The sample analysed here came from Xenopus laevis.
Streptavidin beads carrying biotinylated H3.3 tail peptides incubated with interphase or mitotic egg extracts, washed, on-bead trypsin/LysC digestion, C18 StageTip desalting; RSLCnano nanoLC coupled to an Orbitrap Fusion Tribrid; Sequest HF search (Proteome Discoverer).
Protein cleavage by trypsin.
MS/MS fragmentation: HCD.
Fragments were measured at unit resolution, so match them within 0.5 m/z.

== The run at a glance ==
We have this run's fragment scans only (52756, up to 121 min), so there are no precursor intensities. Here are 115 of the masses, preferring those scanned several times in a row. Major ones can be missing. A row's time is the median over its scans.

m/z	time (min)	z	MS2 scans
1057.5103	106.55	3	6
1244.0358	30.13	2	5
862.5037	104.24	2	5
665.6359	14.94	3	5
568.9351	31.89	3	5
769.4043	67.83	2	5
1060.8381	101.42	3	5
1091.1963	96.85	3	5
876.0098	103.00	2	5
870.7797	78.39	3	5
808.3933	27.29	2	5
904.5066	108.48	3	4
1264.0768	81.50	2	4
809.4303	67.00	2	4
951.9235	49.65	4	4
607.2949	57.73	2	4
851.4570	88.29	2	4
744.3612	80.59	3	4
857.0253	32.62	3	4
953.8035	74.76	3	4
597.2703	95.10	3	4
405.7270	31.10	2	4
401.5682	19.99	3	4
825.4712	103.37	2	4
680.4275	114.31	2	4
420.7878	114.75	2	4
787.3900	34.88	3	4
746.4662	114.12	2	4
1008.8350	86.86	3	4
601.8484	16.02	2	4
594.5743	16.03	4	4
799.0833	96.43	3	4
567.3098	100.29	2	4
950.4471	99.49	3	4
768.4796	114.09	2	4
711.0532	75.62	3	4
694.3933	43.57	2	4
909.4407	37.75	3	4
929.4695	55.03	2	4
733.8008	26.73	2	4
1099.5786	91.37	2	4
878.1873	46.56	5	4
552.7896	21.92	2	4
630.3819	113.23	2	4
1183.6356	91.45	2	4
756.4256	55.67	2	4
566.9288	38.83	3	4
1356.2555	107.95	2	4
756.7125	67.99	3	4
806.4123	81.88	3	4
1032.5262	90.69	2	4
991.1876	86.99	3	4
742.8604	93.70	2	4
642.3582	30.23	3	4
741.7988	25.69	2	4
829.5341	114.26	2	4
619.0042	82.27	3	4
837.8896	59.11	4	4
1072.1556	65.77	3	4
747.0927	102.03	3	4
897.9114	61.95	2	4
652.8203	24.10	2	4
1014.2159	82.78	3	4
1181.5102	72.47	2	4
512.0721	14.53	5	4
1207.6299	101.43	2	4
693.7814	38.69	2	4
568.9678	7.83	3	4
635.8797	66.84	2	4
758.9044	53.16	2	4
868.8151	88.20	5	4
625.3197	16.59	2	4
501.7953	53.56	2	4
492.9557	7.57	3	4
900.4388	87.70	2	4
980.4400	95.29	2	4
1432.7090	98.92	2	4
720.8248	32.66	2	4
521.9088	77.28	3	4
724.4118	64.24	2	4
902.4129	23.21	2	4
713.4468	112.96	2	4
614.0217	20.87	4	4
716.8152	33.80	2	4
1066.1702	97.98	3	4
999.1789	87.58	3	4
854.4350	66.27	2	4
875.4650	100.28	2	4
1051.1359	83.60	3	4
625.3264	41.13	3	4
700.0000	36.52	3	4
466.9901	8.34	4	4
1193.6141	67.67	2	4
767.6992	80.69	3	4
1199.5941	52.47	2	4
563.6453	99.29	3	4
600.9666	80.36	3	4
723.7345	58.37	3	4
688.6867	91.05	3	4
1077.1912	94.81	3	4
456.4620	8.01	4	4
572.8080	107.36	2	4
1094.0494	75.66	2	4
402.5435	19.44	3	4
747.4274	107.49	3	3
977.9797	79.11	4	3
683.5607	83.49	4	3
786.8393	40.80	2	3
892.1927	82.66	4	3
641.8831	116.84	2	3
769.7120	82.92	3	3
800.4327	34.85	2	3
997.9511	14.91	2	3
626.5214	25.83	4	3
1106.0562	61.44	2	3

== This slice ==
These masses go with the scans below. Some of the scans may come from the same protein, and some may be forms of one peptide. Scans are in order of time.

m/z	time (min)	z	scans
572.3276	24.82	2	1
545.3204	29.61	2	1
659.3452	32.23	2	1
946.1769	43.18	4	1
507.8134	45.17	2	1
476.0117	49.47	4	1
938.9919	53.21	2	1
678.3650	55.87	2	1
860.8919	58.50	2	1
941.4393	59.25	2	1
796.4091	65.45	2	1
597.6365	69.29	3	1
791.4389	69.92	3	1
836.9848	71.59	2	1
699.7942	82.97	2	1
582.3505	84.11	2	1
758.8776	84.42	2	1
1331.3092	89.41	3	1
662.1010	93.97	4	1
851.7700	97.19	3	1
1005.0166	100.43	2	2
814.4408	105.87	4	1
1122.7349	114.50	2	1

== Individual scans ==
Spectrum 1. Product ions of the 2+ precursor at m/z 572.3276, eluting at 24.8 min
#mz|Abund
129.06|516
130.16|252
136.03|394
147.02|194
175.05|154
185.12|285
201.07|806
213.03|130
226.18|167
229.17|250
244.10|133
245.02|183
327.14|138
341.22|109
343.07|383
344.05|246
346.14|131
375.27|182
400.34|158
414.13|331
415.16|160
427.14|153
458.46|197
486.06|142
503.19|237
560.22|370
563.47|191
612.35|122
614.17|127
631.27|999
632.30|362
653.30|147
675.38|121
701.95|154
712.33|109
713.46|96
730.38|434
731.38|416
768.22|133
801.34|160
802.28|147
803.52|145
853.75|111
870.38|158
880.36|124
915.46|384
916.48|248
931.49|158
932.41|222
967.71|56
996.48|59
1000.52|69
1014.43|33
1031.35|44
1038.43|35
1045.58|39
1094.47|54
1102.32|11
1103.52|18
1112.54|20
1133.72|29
Fragment assignments: 631.27 = y6, 201.07 = a2, 129.06 = y1-H2O, 730.38 = y7, 915.46 = y9, 343.07 = b3, 560.22 = y5, 632.30 = y6 13C, 414.13 = b4, 229.17 = b2, 916.48 = y9 13C, 503.19 = y4, 458.46 = y9^2, 147.02 = y1, 563.47 = precursor-H2O^2, 801.34 = y8, 712.33 = y7-H2O
Leading candidate: DINAVAGSLRK
How sure: confident
Lower-ranked matches: none close
Protein: eIF5-mimic protein 2 (bzw1, Q8AVM7)

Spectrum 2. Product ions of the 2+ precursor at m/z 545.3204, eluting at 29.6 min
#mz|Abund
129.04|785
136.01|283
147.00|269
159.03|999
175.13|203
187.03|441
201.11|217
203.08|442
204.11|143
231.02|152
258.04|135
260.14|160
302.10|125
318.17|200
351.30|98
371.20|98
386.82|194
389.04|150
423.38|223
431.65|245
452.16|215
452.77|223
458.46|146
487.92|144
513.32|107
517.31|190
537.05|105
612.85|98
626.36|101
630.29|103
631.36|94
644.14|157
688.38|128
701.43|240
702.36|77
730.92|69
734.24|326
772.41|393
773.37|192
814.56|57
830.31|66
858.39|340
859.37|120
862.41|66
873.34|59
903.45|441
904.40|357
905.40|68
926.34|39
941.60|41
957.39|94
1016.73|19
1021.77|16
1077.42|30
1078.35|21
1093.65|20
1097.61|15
Fragment assignments: 159.03 = a2, 129.04 = y1-H2O, 187.03 = b2, 903.45 = y8, 772.41 = y7, 147.00 = y1, 701.43 = y6, 452.77 = y8^2, 318.17 = b3, 386.82 = y7^2, 773.37 = y7 13C, 517.31 = y4, 260.14 = y2, 389.04 = b4 or y3, 630.29 = y5, 351.30 = y6^2 or b7^2, 371.20 = y3-H2O or b4-H2O, 702.36 = y6 13C, 830.31 = b8, 926.34 = b9-NH3
Leading candidate: SVMAAIKELK
How sure: confident
Lower-ranked matches: none close
Protein: Isoleucine--tRNA ligase, cytoplasmic (iars1.S, Q6P284)

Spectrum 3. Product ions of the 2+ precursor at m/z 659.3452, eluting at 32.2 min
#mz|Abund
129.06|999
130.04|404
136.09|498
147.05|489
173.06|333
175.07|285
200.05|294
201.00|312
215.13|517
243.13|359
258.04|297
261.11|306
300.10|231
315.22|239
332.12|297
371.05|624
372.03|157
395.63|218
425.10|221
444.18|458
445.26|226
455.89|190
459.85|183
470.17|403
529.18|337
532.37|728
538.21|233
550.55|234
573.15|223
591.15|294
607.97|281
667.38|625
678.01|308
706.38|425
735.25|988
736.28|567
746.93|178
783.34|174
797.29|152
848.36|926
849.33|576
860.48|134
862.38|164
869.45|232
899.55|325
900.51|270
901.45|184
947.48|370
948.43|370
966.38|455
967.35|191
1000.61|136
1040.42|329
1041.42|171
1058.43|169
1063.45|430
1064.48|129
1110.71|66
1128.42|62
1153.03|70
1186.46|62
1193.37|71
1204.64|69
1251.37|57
Fragment assignments: 129.06 = y1-H2O, 735.25 = y7, 848.36 = y8, 371.05 = b3, 849.33 = y8 13C, 736.28 = y7 13C, 215.13 = a2, 147.05 = y1, 470.17 = b4, 947.48 = y9, 243.13 = b2 or y2-H2O, 1040.42 = b10-NH3, 261.11 = y2, 332.12 = y3, 591.15 = y5, 538.21 = y10^2, 573.15 = y5-H2O, 1041.42 = b10-NH3 13C, 1058.43 = y10-NH3, 372.03 = b3 13C, 1204.64 = y11, 1186.46 = y11-H2O
Leading candidate: LEQVLGSMQANK
How sure: confident
Lower-ranked matches: none close
Protein: Isocitrate dehydrogenase [NAD] subunit, mitochondrial (XELAEV_18008676mg, A0A974HZV4)

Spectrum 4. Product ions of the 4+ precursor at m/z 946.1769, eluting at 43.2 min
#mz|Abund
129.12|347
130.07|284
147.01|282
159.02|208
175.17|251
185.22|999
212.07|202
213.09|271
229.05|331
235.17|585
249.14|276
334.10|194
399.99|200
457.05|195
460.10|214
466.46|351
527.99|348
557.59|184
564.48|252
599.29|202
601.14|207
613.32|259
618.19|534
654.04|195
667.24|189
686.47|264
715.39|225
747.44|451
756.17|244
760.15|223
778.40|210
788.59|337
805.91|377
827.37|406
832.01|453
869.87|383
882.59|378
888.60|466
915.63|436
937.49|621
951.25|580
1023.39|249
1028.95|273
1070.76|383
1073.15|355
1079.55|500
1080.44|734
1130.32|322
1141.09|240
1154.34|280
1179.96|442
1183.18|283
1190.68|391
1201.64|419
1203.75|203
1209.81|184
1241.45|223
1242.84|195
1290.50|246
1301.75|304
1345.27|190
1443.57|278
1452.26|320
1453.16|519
Fragment assignments: 185.22 = a2, 618.19 = y6, 1079.55 = y29^3 or b29^3, 747.44 = y7, 1190.68 = y32^3, 869.87 = b23^3, 129.12 = y1-H2O, 1452.26 = y26^2, 1301.75 = b12, 147.01 = y1, 213.09 = b2, 1290.50 = y12 or y23^2, 715.39 = y19^3, 1241.45 = y22^2, 460.10 = y4
Leading candidate: LVMTTPHVPEPVHAENDHDDEQDENNAEASAELK
How sure: fairly confident
Lower-ranked matches: none close
Protein: Moesin isoform X1 (msn.S, A0A1L8F270)

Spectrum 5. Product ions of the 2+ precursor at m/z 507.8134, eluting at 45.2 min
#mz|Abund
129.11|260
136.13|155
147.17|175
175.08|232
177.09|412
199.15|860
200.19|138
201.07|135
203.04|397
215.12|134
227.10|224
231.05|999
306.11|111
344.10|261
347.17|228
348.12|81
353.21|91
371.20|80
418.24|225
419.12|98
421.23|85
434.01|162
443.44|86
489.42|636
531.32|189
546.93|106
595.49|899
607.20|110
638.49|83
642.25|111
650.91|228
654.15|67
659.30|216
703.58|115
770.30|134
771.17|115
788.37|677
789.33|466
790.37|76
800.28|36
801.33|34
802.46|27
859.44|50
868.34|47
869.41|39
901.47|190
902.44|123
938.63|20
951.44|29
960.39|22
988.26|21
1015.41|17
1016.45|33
Fragment assignments: 199.15 = a2, 788.37 = y7, 129.11 = y1-H2O, 347.17 = y3, 418.24 = y4, 227.10 = b2, 659.30 = y6, 901.47 = y8, 531.32 = y5, 147.17 = y1, 902.44 = y8 13C, 868.34 = b8
Leading candidate: LLEQLATVK
How sure: confident
Lower-ranked matches: none close
Protein: Protein FAM33A (ska2.L, A0A1L8HG38)

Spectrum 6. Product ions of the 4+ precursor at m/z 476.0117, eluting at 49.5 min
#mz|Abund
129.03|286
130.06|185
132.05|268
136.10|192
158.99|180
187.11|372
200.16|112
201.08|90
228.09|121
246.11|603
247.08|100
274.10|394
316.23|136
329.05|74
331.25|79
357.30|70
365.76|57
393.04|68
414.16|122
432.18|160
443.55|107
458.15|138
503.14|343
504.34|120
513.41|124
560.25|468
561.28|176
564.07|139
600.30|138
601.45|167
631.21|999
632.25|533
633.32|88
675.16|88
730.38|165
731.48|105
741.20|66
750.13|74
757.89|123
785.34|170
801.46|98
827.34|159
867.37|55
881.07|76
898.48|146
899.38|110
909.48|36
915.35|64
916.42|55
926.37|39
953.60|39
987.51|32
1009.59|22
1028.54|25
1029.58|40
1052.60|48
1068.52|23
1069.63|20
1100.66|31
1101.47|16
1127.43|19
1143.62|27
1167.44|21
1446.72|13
Compared with scan 1, the neutral mass is about 757.38 Da heavier. Recurring here: scan 1's y4, y5, y6, y7, y8, y9 and y9^2. Shifted by that mass: scan 1's b3 to 1100.66 (b9 here).
Fragment assignments: 631.21 = y6, 246.11 = a2, 632.25 = y6 13C, 560.25 = y5, 274.10 = b2, 503.14 = y4, 129.03 = y1-H2O, 158.99 = imm W, 561.28 = y5 13C, 730.38 = y7, 898.48 = y16-H2O^2 or y9-NH3, 458.15 = y9^2, 316.23 = y6^2, 757.89 = y14^2, 504.34 = y4 13C, 801.46 = y8, 741.20 = b6-NH3, 915.35 = y9, 365.76 = y7^2, 1100.66 = b9, 1143.62 = y11, 1028.54 = y10, 1101.47 = b9 13C
Leading candidate: SWINEKDINAVAGSLRK
How sure: confident
Lower-ranked matches: none close
Protein: eIF5-mimic protein 2 (bzw1, Q8AVM7)

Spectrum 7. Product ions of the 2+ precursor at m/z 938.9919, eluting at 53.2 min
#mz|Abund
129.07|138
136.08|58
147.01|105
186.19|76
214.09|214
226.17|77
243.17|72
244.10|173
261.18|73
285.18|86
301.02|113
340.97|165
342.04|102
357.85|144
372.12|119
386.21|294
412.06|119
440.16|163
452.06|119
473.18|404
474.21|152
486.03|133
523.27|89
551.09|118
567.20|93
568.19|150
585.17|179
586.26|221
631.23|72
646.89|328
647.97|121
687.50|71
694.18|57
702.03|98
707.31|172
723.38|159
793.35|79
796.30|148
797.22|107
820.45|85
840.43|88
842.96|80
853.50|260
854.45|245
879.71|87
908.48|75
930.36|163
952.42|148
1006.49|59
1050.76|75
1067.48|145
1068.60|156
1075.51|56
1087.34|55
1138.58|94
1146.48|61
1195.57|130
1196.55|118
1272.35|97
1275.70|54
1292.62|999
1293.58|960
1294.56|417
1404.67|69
Fragment assignments: 1292.62 = y14, 1293.58 = y14 13C, 473.18 = y5, 646.89 = y14^2, 386.21 = y4, 853.50 = y9, 586.26 = y6, 214.09 = b2, 585.17 = b6, 440.16 = b5-NH3, 474.21 = y5 13C, 568.19 = b6-NH3, 796.30 = y8, 952.42 = y10, 1067.48 = y11, 129.07 = y1-H2O, 1195.57 = y13, 1196.55 = y13 13C, 147.01 = y1, 342.04 = b4, 1138.58 = y12, 567.20 = b6-H2O, 285.18 = b3, 793.35 = b9-NH3, 186.19 = a2, 1404.67 = b15, 1006.49 = b11-H2O, 1275.70 = y14-NH3
Leading candidate: VNAGDQPGADVGPLISPAAK
How sure: confident
Lower-ranked matches: none close
Protein: Methylmalonate-semialdehyde/malonate-semialdehyde dehydrogenase [acylating], mitochondrial (aldh6a1.L, Q2VPL8)

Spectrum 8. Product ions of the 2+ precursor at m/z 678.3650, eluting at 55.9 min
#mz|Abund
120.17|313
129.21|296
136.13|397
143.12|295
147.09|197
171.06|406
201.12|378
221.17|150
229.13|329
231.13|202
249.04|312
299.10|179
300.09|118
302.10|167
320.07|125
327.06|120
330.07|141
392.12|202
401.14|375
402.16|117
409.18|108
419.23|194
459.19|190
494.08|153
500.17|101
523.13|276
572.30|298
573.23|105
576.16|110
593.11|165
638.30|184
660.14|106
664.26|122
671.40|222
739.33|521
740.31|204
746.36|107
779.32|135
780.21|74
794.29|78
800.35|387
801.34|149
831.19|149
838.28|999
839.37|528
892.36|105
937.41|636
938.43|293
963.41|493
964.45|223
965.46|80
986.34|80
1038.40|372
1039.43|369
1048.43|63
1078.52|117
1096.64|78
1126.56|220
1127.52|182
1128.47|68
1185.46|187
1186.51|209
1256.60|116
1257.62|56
Fragment assignments: 838.28 = y7, 937.41 = y8, 839.37 = y7 13C, 739.33 = y6, 171.06 = b2, 136.13 = imm Y, 401.14 = b4-H2O, 1038.40 = y9, 120.17 = imm F, 143.12 = a2, 938.43 = y8 13C, 523.13 = y4, 740.31 = y6 13C, 392.12 = y3-NH3, 147.09 = y1, 419.23 = b4, 1185.46 = y10, 638.30 = y5, 593.11 = y10^2, 402.16 = b4-H2O 13C, 1256.60 = y11, 409.18 = y3, 500.17 = b5-H2O, 1257.62 = y11 13C
Leading candidate: VAFTVVTDNYVK
How sure: confident
Lower-ranked matches: none close
Protein: Isoleucine--tRNA ligase, cytoplasmic (iars1.S, Q6P284)

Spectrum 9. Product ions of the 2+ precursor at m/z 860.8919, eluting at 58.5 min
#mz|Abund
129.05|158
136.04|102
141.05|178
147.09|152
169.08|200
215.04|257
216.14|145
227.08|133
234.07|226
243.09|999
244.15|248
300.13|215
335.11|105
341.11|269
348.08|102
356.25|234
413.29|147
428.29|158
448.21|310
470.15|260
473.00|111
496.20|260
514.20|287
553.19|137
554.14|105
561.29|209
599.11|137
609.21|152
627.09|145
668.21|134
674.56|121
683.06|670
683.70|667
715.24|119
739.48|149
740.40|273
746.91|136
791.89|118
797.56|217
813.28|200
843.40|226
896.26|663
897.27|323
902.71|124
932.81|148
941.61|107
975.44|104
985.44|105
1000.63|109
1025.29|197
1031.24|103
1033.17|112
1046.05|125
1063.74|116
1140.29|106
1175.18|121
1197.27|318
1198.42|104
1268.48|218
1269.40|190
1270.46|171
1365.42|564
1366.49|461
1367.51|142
Fragment assignments: 243.09 = b2, 683.06 = y13^2, 896.26 = y8, 1365.42 = y13, 1366.49 = y13 13C, 897.27 = y8 13C, 1197.27 = y11, 496.20 = a5, 215.04 = a2, 356.25 = b3, 234.07 = y2, 1268.48 = y12, 1025.29 = y9, 1269.40 = y12 13C, 129.05 = y1-H2O, 147.09 = y1, 599.11 = y11^2, 553.19 = y5, 668.21 = y6, 1140.29 = y10, 335.11 = y3, 1198.42 = y11 13C
Leading candidate: LELPAGDEPMDMSTSK
How sure: confident
Lower-ranked matches: none close
Protein: GATA-type domain-containing protein (XELAEV_18006614mg, A0A974E1G0)

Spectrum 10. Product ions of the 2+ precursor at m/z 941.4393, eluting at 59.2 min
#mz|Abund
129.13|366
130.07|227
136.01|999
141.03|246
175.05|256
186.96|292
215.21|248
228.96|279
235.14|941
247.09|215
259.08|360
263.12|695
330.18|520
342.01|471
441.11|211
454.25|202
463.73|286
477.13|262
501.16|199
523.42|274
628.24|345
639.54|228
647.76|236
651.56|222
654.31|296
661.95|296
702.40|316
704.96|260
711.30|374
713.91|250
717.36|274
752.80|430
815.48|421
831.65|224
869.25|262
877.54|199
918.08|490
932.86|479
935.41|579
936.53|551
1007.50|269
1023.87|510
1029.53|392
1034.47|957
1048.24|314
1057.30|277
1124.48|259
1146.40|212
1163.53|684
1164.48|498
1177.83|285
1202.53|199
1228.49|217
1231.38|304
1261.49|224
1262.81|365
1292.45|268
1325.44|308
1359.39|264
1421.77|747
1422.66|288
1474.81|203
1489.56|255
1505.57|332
Fragment assignments: 1034.47 = b9, 235.14 = a2, 263.12 = b2, 1163.53 = b10, 935.41 = b8, 1164.48 = b10 13C, 711.30 = b12^2, 1292.45 = b11, 1261.49 = y11, 247.09 = y2, 1146.40 = b10-NH3
Leading candidate: YVENDGRTVEEETLDL
How sure: confident
Lower-ranked matches: none close
Protein: GPN-loop GTPase 2 (gpn2, Q66KF6)

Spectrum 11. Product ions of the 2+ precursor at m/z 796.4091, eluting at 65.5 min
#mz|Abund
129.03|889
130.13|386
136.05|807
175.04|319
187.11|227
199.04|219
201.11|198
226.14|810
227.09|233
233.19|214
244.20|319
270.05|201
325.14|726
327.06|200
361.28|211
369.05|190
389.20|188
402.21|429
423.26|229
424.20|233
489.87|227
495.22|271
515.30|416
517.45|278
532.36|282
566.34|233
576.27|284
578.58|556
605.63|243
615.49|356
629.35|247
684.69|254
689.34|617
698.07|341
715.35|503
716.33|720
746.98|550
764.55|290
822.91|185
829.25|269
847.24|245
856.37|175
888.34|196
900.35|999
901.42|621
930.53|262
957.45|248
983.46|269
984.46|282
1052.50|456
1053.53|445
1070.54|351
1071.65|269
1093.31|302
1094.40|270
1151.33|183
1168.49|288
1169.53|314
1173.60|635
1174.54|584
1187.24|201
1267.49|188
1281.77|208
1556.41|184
Fragment assignments: 716.33 = y6, 1173.60 = b11, 689.34 = b6-NH3, 1174.54 = b11 13C, 515.30 = b4-NH3, 175.04 = y1, 532.36 = b4, 829.25 = y7, 957.45 = y9, 629.35 = y5, 270.05 = y2-H2O
Leading candidate: M[+15.9949]DIRCAGLSLPMLR
How sure: tentative
Lower-ranked matches: MDIRCAGLSLPM[+15.9949]LR (doubtful)
Protein: Dystroglycan 1 (dag1.L, Q6GNK8), if the peptide is right

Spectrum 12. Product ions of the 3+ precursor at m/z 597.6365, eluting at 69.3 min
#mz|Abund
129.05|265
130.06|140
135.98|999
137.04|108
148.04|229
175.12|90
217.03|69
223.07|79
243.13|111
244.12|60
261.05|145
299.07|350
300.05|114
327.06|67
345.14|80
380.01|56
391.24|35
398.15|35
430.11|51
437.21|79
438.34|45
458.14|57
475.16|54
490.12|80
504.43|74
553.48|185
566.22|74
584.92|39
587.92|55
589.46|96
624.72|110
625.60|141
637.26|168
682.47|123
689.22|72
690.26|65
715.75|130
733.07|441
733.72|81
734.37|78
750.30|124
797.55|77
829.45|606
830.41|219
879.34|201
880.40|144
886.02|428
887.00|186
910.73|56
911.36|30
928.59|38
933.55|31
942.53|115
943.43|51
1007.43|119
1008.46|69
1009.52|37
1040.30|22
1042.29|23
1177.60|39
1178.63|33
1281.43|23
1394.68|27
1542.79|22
Fragment assignments: 135.98 = imm Y, 733.07 = y13^2, 299.07 = a2, 879.34 = y7, 637.26 = y5, 880.40 = y7 13C, 750.30 = y6, 682.47 = y12^2, 1007.43 = y8, 624.72 = y11^2, 589.46 = y10^2, 175.12 = y1, 437.21 = y3, 566.22 = y4, 504.43 = y8^2, 1008.46 = y8 13C, 327.06 = b2, 1177.60 = y10, 1178.63 = y10 13C
Leading candidate: YYTDAGLKELAEYVR
How sure: confident
Lower-ranked matches: none close
Protein: eIF5-mimic protein 2 (bzw1, Q8AVM7)

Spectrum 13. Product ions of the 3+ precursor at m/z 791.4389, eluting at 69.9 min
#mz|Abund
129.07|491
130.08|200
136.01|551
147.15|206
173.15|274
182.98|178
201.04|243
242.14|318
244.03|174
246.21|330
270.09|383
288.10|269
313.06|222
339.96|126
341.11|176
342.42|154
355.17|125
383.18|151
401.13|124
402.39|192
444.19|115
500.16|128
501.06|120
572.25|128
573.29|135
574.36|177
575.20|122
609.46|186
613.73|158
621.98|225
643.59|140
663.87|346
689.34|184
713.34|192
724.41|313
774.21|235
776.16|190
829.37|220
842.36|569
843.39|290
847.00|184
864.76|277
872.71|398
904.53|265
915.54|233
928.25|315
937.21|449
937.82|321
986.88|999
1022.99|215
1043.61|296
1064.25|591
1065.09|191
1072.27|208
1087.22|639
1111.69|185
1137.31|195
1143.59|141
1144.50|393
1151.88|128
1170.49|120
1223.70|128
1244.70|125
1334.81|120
Fragment assignments: 986.88 = y19^2, 1064.25 = b21^2, 842.36 = b17^2, 129.07 = y1-H2O, 937.21 = y18^2, 872.71 = y17^2, 270.09 = b3-H2O, 663.87 = b14-H2O^2, 246.21 = y2, 928.25 = b19^2 or y18-H2O^2, 173.15 = a2, 288.10 = b3, 201.04 = b2, 915.54 = y8, 829.37 = y16^2, 147.15 = y1, 1137.31 = y22^2, 689.34 = y6, 574.36 = y5, 383.18 = b4-H2O, 500.16 = b5 or y4-NH3, 401.13 = b4
Leading candidate: VTSLVESGVKEGASLLLDGRDVK
How sure: confident
Lower-ranked matches: none close
Protein: Methylmalonate-semialdehyde/malonate-semialdehyde dehydrogenase [acylating], mitochondrial (aldh6a1.L, Q2VPL8)

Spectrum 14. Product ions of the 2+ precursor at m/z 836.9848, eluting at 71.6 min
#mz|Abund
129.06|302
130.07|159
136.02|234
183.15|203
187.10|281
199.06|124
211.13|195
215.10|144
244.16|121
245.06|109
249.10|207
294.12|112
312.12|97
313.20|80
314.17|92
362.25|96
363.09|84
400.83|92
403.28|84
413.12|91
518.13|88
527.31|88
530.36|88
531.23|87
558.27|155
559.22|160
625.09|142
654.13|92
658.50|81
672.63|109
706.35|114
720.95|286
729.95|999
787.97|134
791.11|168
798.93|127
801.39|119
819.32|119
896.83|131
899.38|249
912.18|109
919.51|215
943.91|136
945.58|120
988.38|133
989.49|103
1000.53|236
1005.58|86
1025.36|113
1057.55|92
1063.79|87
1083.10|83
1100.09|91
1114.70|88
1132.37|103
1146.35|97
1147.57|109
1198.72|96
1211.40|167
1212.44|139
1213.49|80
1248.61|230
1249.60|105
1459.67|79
Fragment assignments: 729.95 = y13^2, 129.06 = y1-H2O, 187.10 = a2, 899.38 = y8, 1000.53 = y9, 1248.61 = y11, 558.27 = y5, 215.10 = b2, 625.09 = y11^2, 294.12 = b3-H2O, 1147.57 = y10, 1249.60 = y11 13C, 312.12 = b3
Leading candidate: TIPLTFTDIIRPGTK
How sure: confident
Lower-ranked matches: none close
Protein: J domain-containing protein (XELAEV_18018953mg, A0A974DFX5)

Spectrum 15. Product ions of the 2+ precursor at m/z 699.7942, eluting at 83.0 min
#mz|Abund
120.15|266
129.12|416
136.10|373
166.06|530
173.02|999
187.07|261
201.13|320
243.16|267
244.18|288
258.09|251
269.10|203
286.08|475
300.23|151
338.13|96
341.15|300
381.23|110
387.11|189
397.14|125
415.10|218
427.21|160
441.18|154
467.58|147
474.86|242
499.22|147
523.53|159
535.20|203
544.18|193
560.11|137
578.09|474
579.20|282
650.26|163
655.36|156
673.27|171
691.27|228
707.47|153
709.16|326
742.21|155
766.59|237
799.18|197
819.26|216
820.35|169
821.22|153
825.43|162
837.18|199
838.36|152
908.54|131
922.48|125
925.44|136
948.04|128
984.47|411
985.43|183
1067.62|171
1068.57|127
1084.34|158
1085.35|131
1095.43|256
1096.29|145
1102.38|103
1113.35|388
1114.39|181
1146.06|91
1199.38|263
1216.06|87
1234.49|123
Fragment assignments: 173.02 = b2, 166.06 = y1, 286.08 = b3, 578.09 = y5, 984.47 = y8, 1113.35 = y9, 709.16 = y6, 120.15 = imm F, 258.09 = a3, 415.10 = b4, 819.26 = y7-H2O, 837.18 = y7, 544.18 = b5-H2O, 387.11 = a4, 985.43 = y8 13C, 1114.39 = y9 13C, 673.27 = b6-NH3, 1084.34 = b10-H2O, 441.18 = y4, 397.14 = b4-H2O, 1102.38 = b10
Leading candidate: DGLEFQMHSGMF
How sure: confident
Lower-ranked matches: none close
Protein: ADP-ribosylation factor-like protein 6-interacting protein 4 (arl6ip4, Q3KPW4)

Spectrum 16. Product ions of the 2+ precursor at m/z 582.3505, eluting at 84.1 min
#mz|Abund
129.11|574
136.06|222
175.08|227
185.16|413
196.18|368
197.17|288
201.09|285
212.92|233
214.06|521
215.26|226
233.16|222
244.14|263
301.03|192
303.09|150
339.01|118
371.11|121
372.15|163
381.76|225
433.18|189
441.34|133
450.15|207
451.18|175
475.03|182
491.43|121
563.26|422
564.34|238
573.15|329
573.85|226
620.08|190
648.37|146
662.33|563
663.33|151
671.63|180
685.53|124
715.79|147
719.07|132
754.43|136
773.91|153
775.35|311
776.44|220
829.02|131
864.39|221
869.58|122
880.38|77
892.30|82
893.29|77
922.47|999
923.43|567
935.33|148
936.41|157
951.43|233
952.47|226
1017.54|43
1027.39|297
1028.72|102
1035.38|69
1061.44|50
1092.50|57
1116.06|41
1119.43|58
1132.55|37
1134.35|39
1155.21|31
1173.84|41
Fragment assignments: 922.47 = y7, 923.43 = y7 13C, 662.33 = y5, 214.06 = a2, 563.26 = y4, 573.15 = precursor-H2O^2, 775.35 = y6, 175.08 = y1, 450.15 = y3, 433.18 = y3-NH3, 372.15 = b3-NH3, 663.33 = y5 13C, 303.09 = y2, 371.11 = b3-H2O, 1017.54 = y8-H2O
Leading candidate: QIFIVLFQR
How sure: confident
Lower-ranked matches: none close
Protein: Exportin-2 (cse1l, Q6GMY9)

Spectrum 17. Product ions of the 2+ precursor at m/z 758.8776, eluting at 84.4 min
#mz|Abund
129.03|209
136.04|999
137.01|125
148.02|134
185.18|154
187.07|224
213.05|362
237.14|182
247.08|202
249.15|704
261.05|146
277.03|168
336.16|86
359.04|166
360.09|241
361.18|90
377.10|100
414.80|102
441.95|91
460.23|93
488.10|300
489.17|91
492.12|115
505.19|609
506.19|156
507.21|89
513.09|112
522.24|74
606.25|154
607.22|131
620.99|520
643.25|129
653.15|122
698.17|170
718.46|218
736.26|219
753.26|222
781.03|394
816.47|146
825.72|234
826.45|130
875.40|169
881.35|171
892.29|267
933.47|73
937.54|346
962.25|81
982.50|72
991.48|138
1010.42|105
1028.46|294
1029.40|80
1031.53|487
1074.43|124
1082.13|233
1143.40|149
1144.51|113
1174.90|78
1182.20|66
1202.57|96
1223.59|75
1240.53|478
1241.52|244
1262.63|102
Fragment assignments: 249.15 = a2, 505.19 = y4, 620.99 = y10^2, 1240.53 = y10, 1028.46 = y8, 1241.52 = y10 13C, 753.26 = y6, 736.26 = y6-NH3 or a6, 129.03 = y1-H2O, 881.35 = y7, 277.03 = b2, 506.19 = y4 13C, 606.25 = y5, 1143.40 = y9, 261.05 = y2, 1144.51 = y9 13C, 1010.42 = y8-H2O, 377.10 = y6^2, 489.17 = b4, 1029.40 = y8 13C, 1223.59 = y10-NH3
Leading candidate: YLPDFQFTPFNK
How sure: confident
Lower-ranked matches: none close
Protein: GDP-L-fucose synthase (LOC398450, Q32N37)

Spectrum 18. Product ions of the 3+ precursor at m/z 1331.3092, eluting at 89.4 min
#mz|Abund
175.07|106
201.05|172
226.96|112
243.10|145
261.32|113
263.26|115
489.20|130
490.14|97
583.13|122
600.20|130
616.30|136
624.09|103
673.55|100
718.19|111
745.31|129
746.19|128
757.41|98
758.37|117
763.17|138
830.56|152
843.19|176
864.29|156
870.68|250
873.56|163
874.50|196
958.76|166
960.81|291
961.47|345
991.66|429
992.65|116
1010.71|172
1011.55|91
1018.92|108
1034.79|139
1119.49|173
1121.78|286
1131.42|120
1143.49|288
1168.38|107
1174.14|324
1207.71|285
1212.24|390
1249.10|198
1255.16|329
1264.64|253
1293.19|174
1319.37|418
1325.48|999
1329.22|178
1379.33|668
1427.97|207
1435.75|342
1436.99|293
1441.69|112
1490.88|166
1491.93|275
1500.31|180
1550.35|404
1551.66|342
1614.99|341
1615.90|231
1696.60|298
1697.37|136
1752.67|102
Fragment assignments: 1379.33 = y25^2, 1550.35 = y28^2, 1212.24 = y32^3, 961.47 = y18^2, 1435.75 = y26^2, 1614.99 = y29^2, 1255.16 = y33^3, 1174.14 = y31^3, 1696.60 = y30^2, 1143.49 = y21^2, 1264.64 = y23^2, 201.05 = a2, 1010.71 = y19^2, 1490.88 = y27-H2O^2, 873.56 = y7, 864.29 = a7, 830.56 = y15^2, 763.17 = b6 or y21^3, 616.30 = y5, 600.20 = b5, 745.31 = y6 or b6-H2O, 1131.42 = y30^3, 175.07 = y1, 624.09 = y11^2, 673.55 = y12^2
Leading candidate: DIENQYETQITQIEHEVSSSGQEVQSSAKEVTQLR via the M+1 peak
How sure: fairly confident
Lower-ranked matches: none close
Protein: Keratin, type I cytoskeletal 9 (KRT9, P35527, Homo sapiens) (or a close relative), a common contaminant

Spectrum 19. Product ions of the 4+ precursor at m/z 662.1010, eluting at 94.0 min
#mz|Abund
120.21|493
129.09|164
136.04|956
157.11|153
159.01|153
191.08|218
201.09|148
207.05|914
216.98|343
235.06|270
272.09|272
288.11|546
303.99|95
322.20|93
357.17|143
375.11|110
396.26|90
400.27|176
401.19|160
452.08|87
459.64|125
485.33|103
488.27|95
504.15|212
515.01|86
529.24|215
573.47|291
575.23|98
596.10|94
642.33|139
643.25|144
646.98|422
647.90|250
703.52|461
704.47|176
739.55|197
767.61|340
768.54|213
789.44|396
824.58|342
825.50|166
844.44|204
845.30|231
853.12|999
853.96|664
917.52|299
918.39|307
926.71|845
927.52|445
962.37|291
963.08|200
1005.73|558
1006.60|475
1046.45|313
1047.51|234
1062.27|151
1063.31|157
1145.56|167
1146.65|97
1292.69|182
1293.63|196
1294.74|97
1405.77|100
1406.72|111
Fragment assignments: no ion series assigned
Leading candidate: no reliable match

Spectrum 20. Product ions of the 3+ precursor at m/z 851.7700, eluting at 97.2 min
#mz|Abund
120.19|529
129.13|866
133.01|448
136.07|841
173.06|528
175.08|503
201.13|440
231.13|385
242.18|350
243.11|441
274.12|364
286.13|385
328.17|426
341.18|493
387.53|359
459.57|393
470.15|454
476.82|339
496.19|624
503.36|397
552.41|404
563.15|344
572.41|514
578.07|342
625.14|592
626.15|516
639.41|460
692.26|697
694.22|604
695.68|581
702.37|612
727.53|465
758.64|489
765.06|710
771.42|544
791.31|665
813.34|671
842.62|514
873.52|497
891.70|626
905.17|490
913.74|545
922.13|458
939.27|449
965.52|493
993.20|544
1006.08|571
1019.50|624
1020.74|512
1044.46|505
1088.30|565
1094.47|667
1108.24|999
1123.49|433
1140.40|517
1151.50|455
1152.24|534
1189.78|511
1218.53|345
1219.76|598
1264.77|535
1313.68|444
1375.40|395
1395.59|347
Fragment assignments: no ion series assigned
Leading candidate: no peptide assigned

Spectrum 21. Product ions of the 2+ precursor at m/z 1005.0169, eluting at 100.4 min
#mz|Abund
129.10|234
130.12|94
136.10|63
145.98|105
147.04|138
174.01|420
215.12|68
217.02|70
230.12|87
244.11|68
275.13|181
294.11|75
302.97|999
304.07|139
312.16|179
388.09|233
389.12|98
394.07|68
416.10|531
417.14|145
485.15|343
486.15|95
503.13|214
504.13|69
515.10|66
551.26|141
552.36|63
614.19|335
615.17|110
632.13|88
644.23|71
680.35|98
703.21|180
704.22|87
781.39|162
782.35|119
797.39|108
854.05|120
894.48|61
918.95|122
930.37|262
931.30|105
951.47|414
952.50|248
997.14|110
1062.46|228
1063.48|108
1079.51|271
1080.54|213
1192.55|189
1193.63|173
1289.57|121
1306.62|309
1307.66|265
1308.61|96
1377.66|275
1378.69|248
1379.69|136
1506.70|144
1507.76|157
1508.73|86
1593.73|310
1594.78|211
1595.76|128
Fragment assignments: 302.97 = b2, 416.10 = b3, 174.01 = b1, 951.47 = y8, 485.15 = b4-H2O, 614.19 = b5-H2O, 1593.73 = y14, 1306.62 = y11, 1377.66 = y12, 1079.51 = y9, 1307.66 = y11 13C, 930.37 = b8, 1378.69 = y12 13C, 952.50 = y8 13C, 129.10 = y1-H2O, 388.09 = a3, 1062.46 = y9-NH3, 503.13 = b4, 1080.54 = y9 13C, 1594.78 = y14 13C, 1192.55 = y10, 275.13 = y2, 703.21 = b6, 1193.63 = y10 13C, 781.39 = y6, 1507.76 = y13 13C, 417.14 = b3 13C, 1506.70 = y13, 551.26 = y4, 147.04 = y1, 918.95 = y16^2, 1289.57 = y11-NH3, 854.05 = y15^2, 615.17 = b5-H2O 13C, 1063.48 = y9-NH3 13C, 797.39 = y14^2, 931.30 = b8 13C, 145.98 = a1, 680.35 = y5, 486.15 = b4-H2O 13C, 632.13 = b5, 704.22 = b6 13C, 504.13 = b4 13C, 552.36 = y4 13C, 136.10 = imm Y, 894.48 = y7
Leading candidate: [+42.0106]-MELSEANLQGLTEYLKK
How sure: confident
Lower-ranked matches: none close
Protein: a variant or close relative of Exportin-2 (cse1l, Q6GMY9)

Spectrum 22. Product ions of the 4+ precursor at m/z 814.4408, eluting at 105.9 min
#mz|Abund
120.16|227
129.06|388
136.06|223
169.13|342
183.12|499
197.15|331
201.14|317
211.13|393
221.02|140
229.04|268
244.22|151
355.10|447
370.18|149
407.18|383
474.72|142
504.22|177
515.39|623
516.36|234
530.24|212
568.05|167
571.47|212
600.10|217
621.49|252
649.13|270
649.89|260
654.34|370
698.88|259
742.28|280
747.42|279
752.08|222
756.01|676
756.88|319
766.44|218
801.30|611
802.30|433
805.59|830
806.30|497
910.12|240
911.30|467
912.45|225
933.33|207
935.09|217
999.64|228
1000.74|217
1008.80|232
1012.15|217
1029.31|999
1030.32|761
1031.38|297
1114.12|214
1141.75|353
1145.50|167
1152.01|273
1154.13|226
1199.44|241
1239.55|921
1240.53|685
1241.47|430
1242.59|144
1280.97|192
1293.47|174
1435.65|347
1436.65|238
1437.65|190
Fragment assignments: 1029.31 = y9, 1239.55 = y11, 805.59 = b15^2, 1030.32 = y9 13C, 756.01 = b14^2, 515.39 = y9^2, 801.30 = y7, 654.34 = y6, 1435.65 = y13, 197.15 = b3^2, 742.28 = b6, 649.13 = b12^2, 698.88 = b13^2, 1199.44 = y23^2, 1436.65 = y13 13C, 1008.80 = b19^2, 120.16 = imm F, 136.06 = imm Y, 1114.12 = b21^2, 571.47 = b10^2, 530.24 = b4
Leading candidate: KYTHLVDVGQVGVNVPIPVPLPMFSFTGSR
How sure: confident
Lower-ranked matches: none close
Protein: Methylmalonate-semialdehyde/malonate-semialdehyde dehydrogenase [acylating], mitochondrial (aldh6a1.L, Q2VPL8)

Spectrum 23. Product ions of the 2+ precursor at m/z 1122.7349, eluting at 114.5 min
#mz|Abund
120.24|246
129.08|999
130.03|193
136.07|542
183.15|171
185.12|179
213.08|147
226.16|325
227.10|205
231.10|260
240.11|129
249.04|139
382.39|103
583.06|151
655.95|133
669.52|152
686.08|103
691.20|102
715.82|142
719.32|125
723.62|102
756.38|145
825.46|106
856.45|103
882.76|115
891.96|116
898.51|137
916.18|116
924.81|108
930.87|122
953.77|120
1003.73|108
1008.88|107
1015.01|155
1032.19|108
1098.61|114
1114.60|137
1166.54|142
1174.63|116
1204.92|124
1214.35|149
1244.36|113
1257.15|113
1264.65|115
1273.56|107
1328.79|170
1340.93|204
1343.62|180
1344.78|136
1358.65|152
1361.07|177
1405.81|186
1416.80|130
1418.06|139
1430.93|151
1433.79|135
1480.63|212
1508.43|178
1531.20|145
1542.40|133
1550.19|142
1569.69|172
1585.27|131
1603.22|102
Fragment assignments: no ion series assigned
Leading candidate: no peptide assigned

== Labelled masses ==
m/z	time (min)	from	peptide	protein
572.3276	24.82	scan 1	DINAVAGSLRK	bzw1
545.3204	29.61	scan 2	SVMAAIKELK	iars1.S
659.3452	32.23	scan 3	LEQVLGSMQANK	Isocitrate dehydrogenase [NAD] subunit, mitochondrial (A0A974HZV4)
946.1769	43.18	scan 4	LVMTTPHVPEPVHAENDHDDEQDENNAEASAELK	msn.S
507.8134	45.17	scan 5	LLEQLATVK	ska2.L
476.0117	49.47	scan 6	SWINEKDINAVAGSLRK	bzw1
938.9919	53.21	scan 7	VNAGDQPGADVGPLISPAAK	aldh6a1.L
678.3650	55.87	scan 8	VAFTVVTDNYVK	iars1.S
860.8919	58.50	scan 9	LELPAGDEPMDMSTSK	GATA-type domain-containing protein (A0A974E1G0)
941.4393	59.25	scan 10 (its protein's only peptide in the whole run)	YVENDGRTVEEETLDL	gpn2 (rests on one peptide)
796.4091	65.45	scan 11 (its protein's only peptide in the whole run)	M[+15.9949]DIRCAGLSLPMLR (only a guess)	dag1.L, if the peptide is right (rests on one peptide)
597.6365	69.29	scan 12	YYTDAGLKELAEYVR	bzw1
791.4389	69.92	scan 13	VTSLVESGVKEGASLLLDGRDVK	aldh6a1.L
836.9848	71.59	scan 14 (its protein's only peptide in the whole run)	TIPLTFTDIIRPGTK	J domain-containing protein (A0A974DFX5) (rests on one peptide)
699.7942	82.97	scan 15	DGLEFQMHSGMF	arl6ip4
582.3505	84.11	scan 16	QIFIVLFQR	cse1l
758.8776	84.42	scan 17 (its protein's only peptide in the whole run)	YLPDFQFTPFNK	GDP-L-fucose synthase (Q32N37) (rests on one peptide)
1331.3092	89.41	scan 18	DIENQYETQITQIEHEVSSSGQEVQSSAKEVTQLR via the M+1 peak	KRT9 of Homo sapiens (or a close relative), a contaminant
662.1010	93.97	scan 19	not assigned	-
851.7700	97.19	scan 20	not assigned	-
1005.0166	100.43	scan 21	[+42.0106]-MELSEANLQGLTEYLKK	a variant or close relative of cse1l
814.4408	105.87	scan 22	KYTHLVDVGQVGVNVPIPVPLPMFSFTGSR	aldh6a1.L
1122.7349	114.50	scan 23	not assigned	-

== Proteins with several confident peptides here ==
- Scans 1, 6 and 12: 3 peptides of eIF5-mimic protein 2 (bzw1, Q8AVM7). These scans cover residues 192-208 and 232-246 of its 419 residues.
- Scans 2 and 8: 2 peptides of Isoleucine--tRNA ligase, cytoplasmic (iars1.S, Q6P284). These scans cover residues 303-314 and 911-920 of its 1259 residues.
- Scans 7, 13 and 22: 3 peptides of Methylmalonate-semialdehyde/malonate-semialdehyde dehydrogenase [acylating], mitochondrial (aldh6a1.L, Q2VPL8). These scans cover residues 333-352, 355-377 and 447-476 of its 523 residues.
- Scans 16 and 21: 2 peptides of Exportin-2 (cse1l, Q6GMY9) or of its close relatives.